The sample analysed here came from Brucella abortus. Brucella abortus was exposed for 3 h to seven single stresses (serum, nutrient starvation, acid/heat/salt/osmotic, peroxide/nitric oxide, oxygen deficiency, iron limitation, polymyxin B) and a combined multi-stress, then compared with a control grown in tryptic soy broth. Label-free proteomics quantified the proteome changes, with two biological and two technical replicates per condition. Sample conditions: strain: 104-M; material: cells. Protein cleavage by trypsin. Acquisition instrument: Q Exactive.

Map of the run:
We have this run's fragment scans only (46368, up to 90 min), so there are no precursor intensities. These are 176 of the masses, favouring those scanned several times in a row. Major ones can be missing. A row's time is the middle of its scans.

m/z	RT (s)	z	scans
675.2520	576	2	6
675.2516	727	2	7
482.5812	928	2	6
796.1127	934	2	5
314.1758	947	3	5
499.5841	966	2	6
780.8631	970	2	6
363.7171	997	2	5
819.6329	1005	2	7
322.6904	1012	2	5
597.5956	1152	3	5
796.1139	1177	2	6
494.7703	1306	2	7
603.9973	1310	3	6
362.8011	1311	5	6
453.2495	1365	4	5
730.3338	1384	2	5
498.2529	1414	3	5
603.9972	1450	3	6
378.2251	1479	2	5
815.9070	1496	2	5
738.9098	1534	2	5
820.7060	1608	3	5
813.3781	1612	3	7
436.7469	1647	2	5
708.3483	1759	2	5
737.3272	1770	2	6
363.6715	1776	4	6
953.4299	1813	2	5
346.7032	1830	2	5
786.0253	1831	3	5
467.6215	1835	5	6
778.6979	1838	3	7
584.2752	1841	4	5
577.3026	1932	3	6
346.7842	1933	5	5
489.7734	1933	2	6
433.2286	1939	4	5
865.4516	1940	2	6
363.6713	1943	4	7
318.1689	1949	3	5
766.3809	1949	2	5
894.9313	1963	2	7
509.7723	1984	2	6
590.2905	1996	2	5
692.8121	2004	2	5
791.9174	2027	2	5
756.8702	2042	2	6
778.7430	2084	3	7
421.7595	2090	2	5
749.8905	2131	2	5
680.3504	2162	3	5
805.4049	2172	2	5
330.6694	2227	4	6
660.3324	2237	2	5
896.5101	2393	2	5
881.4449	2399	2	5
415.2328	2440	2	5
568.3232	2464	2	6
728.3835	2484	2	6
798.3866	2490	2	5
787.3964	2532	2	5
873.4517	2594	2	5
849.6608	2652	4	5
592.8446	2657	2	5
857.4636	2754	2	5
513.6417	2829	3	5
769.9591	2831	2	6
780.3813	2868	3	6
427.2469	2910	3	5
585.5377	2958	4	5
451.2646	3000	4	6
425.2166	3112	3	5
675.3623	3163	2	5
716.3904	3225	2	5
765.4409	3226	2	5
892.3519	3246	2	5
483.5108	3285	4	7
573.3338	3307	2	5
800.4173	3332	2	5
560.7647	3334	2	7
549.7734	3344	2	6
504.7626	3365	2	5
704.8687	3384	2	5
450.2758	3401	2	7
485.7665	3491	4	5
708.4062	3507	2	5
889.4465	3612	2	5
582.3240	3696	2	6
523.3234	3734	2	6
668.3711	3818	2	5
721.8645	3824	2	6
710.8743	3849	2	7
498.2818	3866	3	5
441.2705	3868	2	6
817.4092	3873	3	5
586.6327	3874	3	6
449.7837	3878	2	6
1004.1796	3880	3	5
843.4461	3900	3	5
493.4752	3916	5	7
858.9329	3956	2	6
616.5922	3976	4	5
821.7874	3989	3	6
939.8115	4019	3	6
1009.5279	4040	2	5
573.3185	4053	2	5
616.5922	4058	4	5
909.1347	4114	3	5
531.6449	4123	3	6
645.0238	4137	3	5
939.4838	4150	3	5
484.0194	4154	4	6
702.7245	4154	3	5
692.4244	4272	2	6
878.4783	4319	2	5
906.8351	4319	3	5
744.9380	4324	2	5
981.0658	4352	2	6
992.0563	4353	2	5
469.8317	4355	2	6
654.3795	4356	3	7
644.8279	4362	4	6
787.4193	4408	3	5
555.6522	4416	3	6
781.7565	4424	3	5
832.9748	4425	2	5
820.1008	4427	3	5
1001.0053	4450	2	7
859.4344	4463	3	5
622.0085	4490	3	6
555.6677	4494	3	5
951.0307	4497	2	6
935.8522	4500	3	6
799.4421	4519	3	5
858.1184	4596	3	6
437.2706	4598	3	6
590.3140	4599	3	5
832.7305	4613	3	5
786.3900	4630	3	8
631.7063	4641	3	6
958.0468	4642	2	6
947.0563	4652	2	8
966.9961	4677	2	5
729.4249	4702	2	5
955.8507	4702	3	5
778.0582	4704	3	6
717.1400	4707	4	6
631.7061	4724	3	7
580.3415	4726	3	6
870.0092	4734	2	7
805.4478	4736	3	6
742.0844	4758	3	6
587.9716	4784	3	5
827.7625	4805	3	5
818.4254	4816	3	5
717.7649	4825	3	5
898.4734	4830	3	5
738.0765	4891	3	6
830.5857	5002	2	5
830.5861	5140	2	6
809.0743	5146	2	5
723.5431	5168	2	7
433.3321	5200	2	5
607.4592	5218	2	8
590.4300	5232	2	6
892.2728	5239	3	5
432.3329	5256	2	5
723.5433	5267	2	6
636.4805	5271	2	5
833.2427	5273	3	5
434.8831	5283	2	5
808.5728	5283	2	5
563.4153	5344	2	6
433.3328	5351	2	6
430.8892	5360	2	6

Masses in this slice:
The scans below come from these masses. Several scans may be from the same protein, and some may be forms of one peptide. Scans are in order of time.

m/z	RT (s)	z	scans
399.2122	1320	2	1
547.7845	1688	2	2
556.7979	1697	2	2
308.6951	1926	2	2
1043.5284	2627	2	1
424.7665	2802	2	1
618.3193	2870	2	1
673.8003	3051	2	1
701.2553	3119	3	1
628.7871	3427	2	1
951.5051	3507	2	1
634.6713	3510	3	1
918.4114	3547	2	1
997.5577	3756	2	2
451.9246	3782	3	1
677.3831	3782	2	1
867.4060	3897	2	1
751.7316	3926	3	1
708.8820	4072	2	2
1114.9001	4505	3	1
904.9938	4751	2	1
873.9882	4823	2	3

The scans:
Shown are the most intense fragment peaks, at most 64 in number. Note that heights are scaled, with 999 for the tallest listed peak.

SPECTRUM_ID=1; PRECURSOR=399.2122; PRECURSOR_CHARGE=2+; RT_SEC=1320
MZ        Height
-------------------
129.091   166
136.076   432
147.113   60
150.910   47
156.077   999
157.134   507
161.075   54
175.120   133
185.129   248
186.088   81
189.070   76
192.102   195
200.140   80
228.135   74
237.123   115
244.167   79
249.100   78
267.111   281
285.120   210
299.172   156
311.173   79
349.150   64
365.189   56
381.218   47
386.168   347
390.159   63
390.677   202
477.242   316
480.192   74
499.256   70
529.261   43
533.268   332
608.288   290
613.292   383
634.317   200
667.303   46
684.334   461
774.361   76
Suggested sequence: LASTYSR
Probability correct: 40%
Lower-ranked matches: something unlisted (prob. 60%)
Peak assignments: 175.120: y1; 613.292: y5; 684.334: y6; 185.129: b2; 667.303: y6-NH3; 157.134: a2; 244.167: a3; 136.076: immonium Y

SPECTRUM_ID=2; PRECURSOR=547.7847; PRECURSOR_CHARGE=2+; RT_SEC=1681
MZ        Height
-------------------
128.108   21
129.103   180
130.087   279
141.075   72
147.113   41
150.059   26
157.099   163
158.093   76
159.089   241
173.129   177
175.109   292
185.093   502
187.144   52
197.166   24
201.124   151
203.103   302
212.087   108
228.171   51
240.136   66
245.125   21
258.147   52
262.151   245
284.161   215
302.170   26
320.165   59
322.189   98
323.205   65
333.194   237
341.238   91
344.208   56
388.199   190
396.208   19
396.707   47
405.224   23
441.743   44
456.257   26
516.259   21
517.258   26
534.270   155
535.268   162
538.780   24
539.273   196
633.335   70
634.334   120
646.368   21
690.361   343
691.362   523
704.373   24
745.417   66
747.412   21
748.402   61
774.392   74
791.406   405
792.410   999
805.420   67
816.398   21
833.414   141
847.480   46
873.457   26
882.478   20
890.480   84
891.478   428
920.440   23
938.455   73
Suggested sequence: RGLEFTESR
Probability correct: 80%
Lower-ranked matches: something unlisted (prob. 20%)
From: CinA-related protein (BruAb1_1053, Q57D83), if the peptide is right
Peak assignments: 262.151: y2; 938.455: y8; 456.257: b4; 302.170: b5++; 704.373: b6; 833.414: b7; 920.440: b8; 158.093: y1-NH3; 245.125: y2-NH3; 816.398: b7-NH3; 805.420: a7; 538.780: parent-H2O++; 539.273: parent-NH3++

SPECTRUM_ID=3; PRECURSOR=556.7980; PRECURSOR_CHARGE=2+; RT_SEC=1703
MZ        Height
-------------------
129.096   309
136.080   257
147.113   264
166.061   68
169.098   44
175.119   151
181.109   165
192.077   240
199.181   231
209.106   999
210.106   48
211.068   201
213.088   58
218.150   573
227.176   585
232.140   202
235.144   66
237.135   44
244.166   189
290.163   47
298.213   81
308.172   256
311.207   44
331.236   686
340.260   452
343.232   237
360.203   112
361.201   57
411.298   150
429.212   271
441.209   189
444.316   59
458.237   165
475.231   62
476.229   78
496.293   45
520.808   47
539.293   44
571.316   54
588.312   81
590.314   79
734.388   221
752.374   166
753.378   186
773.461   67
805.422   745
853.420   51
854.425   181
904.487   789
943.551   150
Suggested sequence: AHVAYLPEGR
Probability correct: 99%
From: GTP cyclohydrolase 1 (folE, Q57D61)
Peak assignments: 175.119: y1; 232.140: y2; 458.237: y4; 571.316: y5; 734.388: y6; 805.422: y7; 904.487: y8; 209.106: b2; 308.172: b3; 441.209: y4-NH3; 290.163: b3-H2O; 361.201: b4-H2O; 181.109: a2

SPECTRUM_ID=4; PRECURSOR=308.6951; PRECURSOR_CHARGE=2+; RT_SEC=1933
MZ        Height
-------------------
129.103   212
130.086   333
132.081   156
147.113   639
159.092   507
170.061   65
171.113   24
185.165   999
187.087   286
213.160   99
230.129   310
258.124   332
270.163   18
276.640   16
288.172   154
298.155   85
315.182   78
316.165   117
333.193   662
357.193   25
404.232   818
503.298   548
Suggested sequence: unidentified

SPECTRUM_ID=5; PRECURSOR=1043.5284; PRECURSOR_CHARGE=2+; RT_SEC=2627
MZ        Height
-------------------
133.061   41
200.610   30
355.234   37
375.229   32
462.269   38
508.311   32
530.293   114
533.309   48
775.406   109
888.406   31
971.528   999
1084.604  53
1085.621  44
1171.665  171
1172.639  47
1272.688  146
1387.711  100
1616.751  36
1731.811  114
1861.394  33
Suggested sequence: ILQDNDDTSLPVNQASVTR
Probability correct: 99%
From: GTP cyclohydrolase 1 (folE, Q57D61)
Peak assignments: 375.229: y3; 462.269: y4; 533.309: y5; 775.406: y7; 971.528: y9; 1084.604: y10; 1171.665: y11; 1272.688: y12; 1387.711: y13; 1731.811: y16; 355.234: b3

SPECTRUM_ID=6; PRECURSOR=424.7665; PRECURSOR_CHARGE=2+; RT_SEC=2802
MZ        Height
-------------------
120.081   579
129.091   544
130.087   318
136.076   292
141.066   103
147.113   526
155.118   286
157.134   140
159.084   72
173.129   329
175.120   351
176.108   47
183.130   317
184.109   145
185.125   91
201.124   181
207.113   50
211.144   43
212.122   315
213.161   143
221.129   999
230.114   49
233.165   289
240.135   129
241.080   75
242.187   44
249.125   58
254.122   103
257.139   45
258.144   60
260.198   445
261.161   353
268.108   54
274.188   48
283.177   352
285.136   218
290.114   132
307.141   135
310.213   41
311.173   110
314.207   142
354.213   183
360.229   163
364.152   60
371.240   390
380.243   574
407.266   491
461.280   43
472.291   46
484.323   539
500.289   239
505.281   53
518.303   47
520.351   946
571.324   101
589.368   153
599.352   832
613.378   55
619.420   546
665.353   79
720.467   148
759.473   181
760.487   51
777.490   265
Suggested sequence: AGTVLFIK
Probability correct: 99%
From: NAD(P) transhydrogenase subunit beta (pntB, Q579I7)
Peak assignments: 147.113: y1; 260.198: y2; 407.266: y3; 520.351: y4; 619.420: y5; 310.213: y5++; 720.467: y6; 777.490: y7; 230.114: b3; 130.087: y1-NH3; 242.187: y2-H2O; 759.473: y7-H2O; 380.243: y7-H2O++; 311.173: b4-H2O; 571.324: b6-H2O; 240.135: internal-GTV-H2O; 258.144: internal-GTV; 314.207: internal-TVL; 360.229: internal-VLF; 461.280: internal-TVLF; 120.081: immonium F
Likely co-fragmented peptide: TFDLPVR, charge 2, m/z 424.24; its peaks: 175.120: y1; 249.125: b2; 274.188: y2; 364.152: b3; 371.240: y3; 484.323: y4; 599.352: y5

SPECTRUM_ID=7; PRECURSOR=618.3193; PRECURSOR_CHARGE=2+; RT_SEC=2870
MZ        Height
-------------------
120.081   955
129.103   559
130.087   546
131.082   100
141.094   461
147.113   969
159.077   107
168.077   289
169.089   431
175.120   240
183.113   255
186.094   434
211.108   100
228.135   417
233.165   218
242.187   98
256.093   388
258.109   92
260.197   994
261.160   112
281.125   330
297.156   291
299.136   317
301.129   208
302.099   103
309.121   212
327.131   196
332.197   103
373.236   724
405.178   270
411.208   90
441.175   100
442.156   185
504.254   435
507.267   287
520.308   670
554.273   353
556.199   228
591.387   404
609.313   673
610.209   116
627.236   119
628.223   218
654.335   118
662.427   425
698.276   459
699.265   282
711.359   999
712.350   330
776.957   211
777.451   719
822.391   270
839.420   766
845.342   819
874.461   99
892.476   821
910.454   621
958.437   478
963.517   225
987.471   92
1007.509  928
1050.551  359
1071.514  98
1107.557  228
Suggested sequence: QGSADDAAFILK
Probability correct: 99%
From: NAD(P) transhydrogenase subunit beta (pntB, Q579I7)
Peak assignments: 147.113: y1; 260.197: y2; 591.387: y5; 662.427: y6; 777.451: y7; 892.476: y8; 963.517: y9; 1050.551: y10; 129.103: y1-H2O; 130.087: y1-NH3; 242.187: y2-H2O; 874.461: y8-H2O; 168.077: b2-H2O; 256.093: b3-NH3; 327.131: b4-NH3; 441.175: b5-H2O; 442.156: b5-NH3; 556.199: b6-H2O; 627.236: b7-H2O; 628.223: b7-NH3; 698.276: b8-H2O; 699.265: b8-NH3; 845.342: b9-H2O; 1071.514: b11-H2O; 609.313: parent-H2O++; 131.082: internal-SA-CO; 159.077: internal-SA; 233.165: internal-FI-CO; 258.109: internal-DAA; 261.160: internal-FI; 302.099: internal-ADD; 332.197: internal-AFI; 405.178: internal-DAAF; 120.081: immonium F

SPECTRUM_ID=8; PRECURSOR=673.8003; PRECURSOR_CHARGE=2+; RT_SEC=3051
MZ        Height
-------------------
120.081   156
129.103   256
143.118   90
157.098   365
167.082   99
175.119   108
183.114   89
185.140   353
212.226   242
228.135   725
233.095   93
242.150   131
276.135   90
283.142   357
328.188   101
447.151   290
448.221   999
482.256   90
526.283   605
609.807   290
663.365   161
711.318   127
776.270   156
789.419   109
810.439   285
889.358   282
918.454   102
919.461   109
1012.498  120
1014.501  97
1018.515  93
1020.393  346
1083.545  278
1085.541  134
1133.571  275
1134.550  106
Suggested sequence: GVAVMIEAEHMC(+57.02)
Probability correct: 99%
From: GTP cyclohydrolase 1 (folE, Q57D61)
Peak assignments: 447.151: y3; 776.270: y6; 889.358: y7; 1020.393: y8; 157.098: b2; 228.135: b3; 129.103: a2

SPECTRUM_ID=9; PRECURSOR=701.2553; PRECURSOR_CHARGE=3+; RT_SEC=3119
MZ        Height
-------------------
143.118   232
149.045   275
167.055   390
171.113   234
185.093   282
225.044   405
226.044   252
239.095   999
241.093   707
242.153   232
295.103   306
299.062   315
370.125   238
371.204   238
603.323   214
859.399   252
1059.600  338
Suggested sequence: unassigned

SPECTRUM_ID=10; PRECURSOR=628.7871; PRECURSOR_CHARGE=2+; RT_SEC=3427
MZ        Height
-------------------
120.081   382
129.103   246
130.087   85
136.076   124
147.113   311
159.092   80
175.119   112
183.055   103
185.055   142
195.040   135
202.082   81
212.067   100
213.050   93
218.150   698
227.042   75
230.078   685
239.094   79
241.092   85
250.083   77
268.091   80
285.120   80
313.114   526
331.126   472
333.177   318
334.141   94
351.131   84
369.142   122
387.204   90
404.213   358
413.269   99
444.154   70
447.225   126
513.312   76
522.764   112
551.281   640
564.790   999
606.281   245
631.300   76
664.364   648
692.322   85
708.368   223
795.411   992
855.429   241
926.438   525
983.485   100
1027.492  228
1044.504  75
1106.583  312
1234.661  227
Suggested sequence: DNTMMLFADAK
Probability correct: 99%
From: NAD(P) transhydrogenase subunit beta (pntB, Q579I7)
Peak assignments: 147.113: y1; 218.150: y2; 333.177: y3; 404.213: y4; 551.281: y5; 664.364: y6; 795.411: y7; 926.438: y8; 1027.492: y9; 230.078: b2; 331.126: b3; 129.103: y1-H2O; 130.087: y1-NH3; 212.067: b2-H2O; 213.050: b2-NH3; 313.114: b3-H2O; 444.154: b4-H2O; 202.082: a2; 334.141: internal-FAD; 447.225: internal-LFAD; 120.081: immonium F

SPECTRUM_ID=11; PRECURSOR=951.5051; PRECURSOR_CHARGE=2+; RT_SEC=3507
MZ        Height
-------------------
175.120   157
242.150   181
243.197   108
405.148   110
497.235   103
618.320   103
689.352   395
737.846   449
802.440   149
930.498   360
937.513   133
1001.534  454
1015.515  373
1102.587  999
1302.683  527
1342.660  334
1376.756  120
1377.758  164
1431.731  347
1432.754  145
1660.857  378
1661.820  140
Suggested sequence: LQTQESITAQIADSIQR
Probability correct: 99%
From: GTP cyclohydrolase 1 (folE, Q57D61)
Peak assignments: 175.120: y1; 618.320: y5; 689.352: y6; 802.440: y7; 930.498: y8; 1001.534: y9; 1102.587: y10; 1302.683: y12; 1431.731: y13; 1660.857: y15; 242.150: b2

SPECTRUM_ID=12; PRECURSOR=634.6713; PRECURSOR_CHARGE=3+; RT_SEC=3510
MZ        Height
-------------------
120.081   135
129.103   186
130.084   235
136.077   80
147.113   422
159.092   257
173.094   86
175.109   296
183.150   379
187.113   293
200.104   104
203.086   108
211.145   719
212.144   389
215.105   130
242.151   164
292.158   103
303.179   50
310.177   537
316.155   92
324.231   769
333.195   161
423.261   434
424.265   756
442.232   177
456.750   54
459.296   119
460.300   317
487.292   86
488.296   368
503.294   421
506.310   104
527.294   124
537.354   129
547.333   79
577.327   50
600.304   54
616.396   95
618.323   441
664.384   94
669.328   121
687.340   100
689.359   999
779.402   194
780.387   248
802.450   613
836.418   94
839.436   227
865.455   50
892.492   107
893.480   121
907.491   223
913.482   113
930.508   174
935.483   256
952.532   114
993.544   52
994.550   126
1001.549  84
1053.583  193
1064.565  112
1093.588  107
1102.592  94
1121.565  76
Same neutral mass as scan 11, at another charge and at about the same time. The peaks in common include that scan's b2, y5, y6, y7, y8, y9 and y10.
Suggested sequence: LQTQESITAQIADSIQR
Probability correct: 99%
From: GTP cyclohydrolase 1 (folE, Q57D61)
Peak assignments: 303.179: y2; 503.294: y4; 618.323: y5; 689.359: y6; 802.450: y7; 930.508: y8; 1001.549: y9; 1102.592: y10; 242.151: b2; 600.304: b5; 687.340: b6; 913.482: y8-NH3; 456.750: y8-H2O++; 669.328: b6-H2O; 316.155: internal-DSI

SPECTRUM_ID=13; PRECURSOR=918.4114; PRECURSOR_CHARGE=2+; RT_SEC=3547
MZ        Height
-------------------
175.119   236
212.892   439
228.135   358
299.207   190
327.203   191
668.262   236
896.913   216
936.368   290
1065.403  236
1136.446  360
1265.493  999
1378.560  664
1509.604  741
Against scan 8, this peptide measures about 489.22 Da heavier. The peaks in common include scan 8's b3. Moved by the same mass: scan 8's y3 to 936.368 (y7 here), y6 to 1265.493 (y10 here), y7 to 1378.560 (y11 here), y8 to 1509.604 (y12 here).
Suggested sequence: GVAVMIEAEHMC(+57.02)MAMR
Probability correct: 99%
From: GTP cyclohydrolase 1 (folE, Q57D61)
Peak assignments: 175.119: y1; 668.262: y5; 936.368: y7; 1065.403: y8; 1136.446: y9; 1265.493: y10; 1378.560: y11; 1509.604: y12; 228.135: b3; 327.203: b4; 299.207: a4

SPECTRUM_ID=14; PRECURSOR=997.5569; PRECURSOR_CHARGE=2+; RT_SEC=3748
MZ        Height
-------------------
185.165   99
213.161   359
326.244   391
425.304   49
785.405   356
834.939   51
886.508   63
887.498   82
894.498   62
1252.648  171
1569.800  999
Suggested sequence: VIIVPGYGMAVAQAQHALR
Probability correct: 90%
From: NAD(P) transhydrogenase subunit beta (pntB, Q579I7)
Peak assignments: 894.498: y8; 1252.648: y12; 1569.800: y15; 785.405: y15++; 834.939: y16++; 213.161: b2; 326.244: b3; 185.165: a2

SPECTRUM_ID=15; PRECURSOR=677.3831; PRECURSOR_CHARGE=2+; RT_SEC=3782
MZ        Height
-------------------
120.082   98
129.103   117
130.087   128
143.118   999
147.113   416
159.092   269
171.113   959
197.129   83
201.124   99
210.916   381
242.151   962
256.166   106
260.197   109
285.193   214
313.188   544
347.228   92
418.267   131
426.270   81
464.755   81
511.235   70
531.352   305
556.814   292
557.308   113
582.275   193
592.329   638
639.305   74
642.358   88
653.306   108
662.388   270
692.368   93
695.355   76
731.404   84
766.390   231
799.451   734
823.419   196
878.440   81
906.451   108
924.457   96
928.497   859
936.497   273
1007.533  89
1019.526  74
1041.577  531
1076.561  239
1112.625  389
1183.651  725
Suggested sequence: AVAAIEHMIASLK
Probability correct: 99%
From: CinA-related protein (BruAb1_1053, Q57D83)
Peak assignments: 147.113: y1; 260.197: y2; 347.228: y3; 418.267: y4; 531.352: y5; 662.388: y6; 799.451: y7; 928.497: y8; 464.755: y8++; 1041.577: y9; 1112.625: y10; 556.814: y10++; 1183.651: y11; 592.329: y11++; 171.113: b2; 242.151: b3; 313.188: b4; 426.270: b5; 692.368: b7; 823.419: b8; 936.497: b9; 1007.533: b10; 129.103: y1-H2O; 130.087: y1-NH3; 1076.561: b11-H2O; 143.118: a2; 285.193: a4; 201.124: internal-SL; 256.166: internal-AAI; 511.235: internal-IEHM

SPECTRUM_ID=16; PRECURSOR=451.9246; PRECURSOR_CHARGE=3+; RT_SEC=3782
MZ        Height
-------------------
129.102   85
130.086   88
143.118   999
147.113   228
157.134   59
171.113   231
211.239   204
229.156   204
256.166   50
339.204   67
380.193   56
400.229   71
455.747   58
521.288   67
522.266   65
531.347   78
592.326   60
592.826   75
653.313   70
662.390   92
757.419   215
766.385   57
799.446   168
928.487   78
The same neutral mass as scan 15, at another charge and at about the same time. Recurring here: scan 15's b2, y1, y5, y6, y7, y8 and y11++.
Suggested sequence: AVAAIEHMIASLK
Probability correct: 99%
From: CinA-related protein (BruAb1_1053, Q57D83)
Peak assignments: 147.113: y1; 531.347: y5; 662.390: y6; 799.446: y7; 400.229: y7++; 928.487: y8; 521.288: y9++; 592.326: y11++; 171.113: b2; 129.102: y1-H2O; 130.086: y1-NH3; 455.747: y8-H2O++; 143.118: a2; 256.166: internal-AAI; 380.193: internal-IEH; 592.826: y11++ iso1

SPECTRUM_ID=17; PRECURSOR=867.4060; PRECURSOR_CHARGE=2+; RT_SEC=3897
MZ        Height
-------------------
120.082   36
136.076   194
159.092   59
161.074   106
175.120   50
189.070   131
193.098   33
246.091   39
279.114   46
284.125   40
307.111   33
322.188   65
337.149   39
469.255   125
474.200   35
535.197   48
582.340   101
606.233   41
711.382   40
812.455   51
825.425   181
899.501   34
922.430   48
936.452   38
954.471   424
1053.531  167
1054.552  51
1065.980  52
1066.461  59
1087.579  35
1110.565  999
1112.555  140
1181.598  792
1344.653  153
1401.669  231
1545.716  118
Suggested sequence: GMGSGYAGVENELFFR
Probability correct: 99%
From: NAD(P) transhydrogenase subunit beta (pntB, Q579I7)
Peak assignments: 175.120: y1; 322.188: y2; 469.255: y3; 582.340: y4; 711.382: y5; 825.425: y6; 954.471: y7; 1053.531: y8; 1110.565: y9; 1181.598: y10; 1344.653: y11; 1401.669: y12; 1545.716: y14; 189.070: b2; 246.091: b3; 936.452: y7-H2O; 535.197: b6-H2O; 606.233: b7-H2O; 161.074: a2; 120.082: immonium F; 136.076: immonium Y

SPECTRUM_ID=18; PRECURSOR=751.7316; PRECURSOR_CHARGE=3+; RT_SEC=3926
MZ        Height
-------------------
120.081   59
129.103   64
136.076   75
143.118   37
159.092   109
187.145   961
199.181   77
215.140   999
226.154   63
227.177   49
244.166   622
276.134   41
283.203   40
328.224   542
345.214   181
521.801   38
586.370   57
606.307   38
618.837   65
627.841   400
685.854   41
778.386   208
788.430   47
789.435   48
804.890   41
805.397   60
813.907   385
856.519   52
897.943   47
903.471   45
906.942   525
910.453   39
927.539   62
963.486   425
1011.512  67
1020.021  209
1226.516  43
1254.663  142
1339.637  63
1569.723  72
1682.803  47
Suggested sequence: TLLLWAGEDPDREGLLETPK
Probability correct: 90%
From: GTP cyclohydrolase 1 (folE, Q57D61)
Peak assignments: 244.166: y2; 345.214: y3; 521.801: y9++; 1254.663: y11; 627.841: y11++; 778.386: y14++; 813.907: y15++; 906.942: y16++; 963.486: y17++; 1020.021: y18++; 215.140: b2; 328.224: b3; 129.103: y1-H2O; 226.154: y2-H2O; 618.837: y11-H2O++; 804.890: y15-H2O++; 805.397: y15-NH3++; 897.943: y16-H2O++; 1011.512: y18-NH3++; 187.145: a2; 199.181: internal-LL-CO; 227.177: internal-LL; 159.092: immonium W

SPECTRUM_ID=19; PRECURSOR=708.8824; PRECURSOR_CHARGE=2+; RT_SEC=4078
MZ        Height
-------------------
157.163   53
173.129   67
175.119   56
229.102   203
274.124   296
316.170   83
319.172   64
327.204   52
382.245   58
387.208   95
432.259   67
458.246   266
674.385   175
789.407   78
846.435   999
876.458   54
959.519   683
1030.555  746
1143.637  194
Suggested sequence: AAMLAIGDELLSGR
Probability correct: 99%
From: CinA-related protein (BruAb1_1053, Q57D83)
Peak assignments: 175.119: y1; 319.172: y3; 432.259: y4; 674.385: y6; 789.407: y7; 846.435: y8; 959.519: y9; 1030.555: y10; 1143.637: y11; 274.124: b3; 387.208: b4; 458.246: b5; 316.170: internal-AML

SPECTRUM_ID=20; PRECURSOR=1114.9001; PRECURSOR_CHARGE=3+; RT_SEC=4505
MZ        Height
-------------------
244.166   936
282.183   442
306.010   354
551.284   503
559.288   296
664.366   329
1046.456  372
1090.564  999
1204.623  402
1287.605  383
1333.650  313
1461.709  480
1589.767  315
Suggested sequence: AVEC(+57.02)PFGEGVIGAPLAAIQQENPETVIGSYPK with an M+1 precursor
Probability correct: 90%
From: CinA-related protein (BruAb1_1053, Q57D83)
Peak assignments: 244.166: y2; 551.284: y5; 664.366: y6; 1090.564: y10; 1204.623: y11; 1333.650: y12; 1461.709: y13; 1589.767: y14; 1046.456: b10; 1287.605: b13

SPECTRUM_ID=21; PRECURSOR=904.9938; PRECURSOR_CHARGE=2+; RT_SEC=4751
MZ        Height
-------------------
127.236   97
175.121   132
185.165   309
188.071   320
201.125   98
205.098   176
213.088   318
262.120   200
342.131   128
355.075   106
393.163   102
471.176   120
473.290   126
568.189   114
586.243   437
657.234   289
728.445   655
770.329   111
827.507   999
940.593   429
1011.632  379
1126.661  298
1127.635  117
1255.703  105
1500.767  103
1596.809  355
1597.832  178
Suggested sequence: IVPDEEDAIVAALNALR
Probability correct: 99%
From: CinA-related protein (BruAb1_1053, Q57D83)
Peak assignments: 175.121: y1; 473.290: y4; 728.445: y7; 827.507: y8; 940.593: y9; 1011.632: y10; 1126.661: y11; 1255.703: y12; 1596.809: y15; 185.165: a2; 213.088: internal-PD; 342.131: internal-PDE; 471.176: internal-PDEE; 657.234: internal-PDEEDA

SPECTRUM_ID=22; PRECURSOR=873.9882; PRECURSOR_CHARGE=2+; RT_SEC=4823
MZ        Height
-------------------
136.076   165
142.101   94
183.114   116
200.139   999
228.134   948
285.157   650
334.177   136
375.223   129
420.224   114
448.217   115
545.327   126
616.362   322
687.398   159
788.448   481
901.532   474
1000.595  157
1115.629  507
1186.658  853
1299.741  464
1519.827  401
Suggested sequence: NIGYLADVLTAAGIDLK
Probability correct: 99%
From: CinA-related protein (BruAb1_1053, Q57D83)
Peak assignments: 375.223: y3; 545.327: y5; 616.362: y6; 687.398: y7; 788.448: y8; 901.532: y9; 1000.595: y10; 1115.629: y11; 1186.658: y12; 1299.741: y13; 1519.827: y15; 228.134: b2; 285.157: b3; 448.217: b4; 200.139: a2; 420.224: a4; 334.177: internal-IGY; 136.076: immonium Y

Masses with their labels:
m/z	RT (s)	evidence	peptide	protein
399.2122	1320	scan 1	LASTYSR (only a guess)	-
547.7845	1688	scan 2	RGLEFTESR (uncertain)	CinA-related protein (Q57D83), if the peptide is right
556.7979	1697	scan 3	AHVAYLPEGR	folE
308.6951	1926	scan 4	no label	-
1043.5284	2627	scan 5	ILQDNDDTSLPVNQASVTR	folE
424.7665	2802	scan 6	AGTVLFIK	pntB
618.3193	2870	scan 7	QGSADDAAFILK	pntB
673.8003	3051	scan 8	GVAVMIEAEHMC(+57.02)	folE
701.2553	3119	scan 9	no label	-
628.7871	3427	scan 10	DNTMMLFADAK	pntB
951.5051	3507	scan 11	LQTQESITAQIADSIQR	folE
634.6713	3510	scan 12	LQTQESITAQIADSIQR	folE
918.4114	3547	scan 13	GVAVMIEAEHMC(+57.02)MAMR	folE
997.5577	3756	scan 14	VIIVPGYGMAVAQAQHALR	pntB
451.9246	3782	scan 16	AVAAIEHMIASLK	CinA-related protein (Q57D83)
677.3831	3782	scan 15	AVAAIEHMIASLK	CinA-related protein (Q57D83)
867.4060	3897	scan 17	GMGSGYAGVENELFFR	pntB
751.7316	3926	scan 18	TLLLWAGEDPDREGLLETPK	folE
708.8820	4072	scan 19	AAMLAIGDELLSGR	CinA-related protein (Q57D83)
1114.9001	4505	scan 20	AVEC(+57.02)PFGEGVIGAPLAAIQQENPETVIGSYPK with an M+1 precursor	CinA-related protein (Q57D83)
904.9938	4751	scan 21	IVPDEEDAIVAALNALR	CinA-related protein (Q57D83)
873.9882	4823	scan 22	NIGYLADVLTAAGIDLK	CinA-related protein (Q57D83)

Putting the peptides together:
- Scans 3, 5, 8, 11, 12, 13 and 18: 6 peptides of GTP cyclohydrolase 1 (folE, Q57D61). These scans cover residues 5-23, 39-58, 115-124, 142-158 and 164-179 of its 213 residues.
- Scans 6, 7, 10, 14 and 17: 5 peptides of NAD(P) transhydrogenase subunit beta (pntB, Q579I7). These scans cover residues 295-306, 311-329, 419-426 and 428-454 of its 466 residues.
- Scans 15, 16, 19, 20, 21 and 22: 5 peptides of CinA-related protein (BruAb1_1053, Q57D83). These scans cover residues 11-24, 29-45, 49-65, 181-212 and 235-247 of its 252 residues. Scan 2 may belong here too.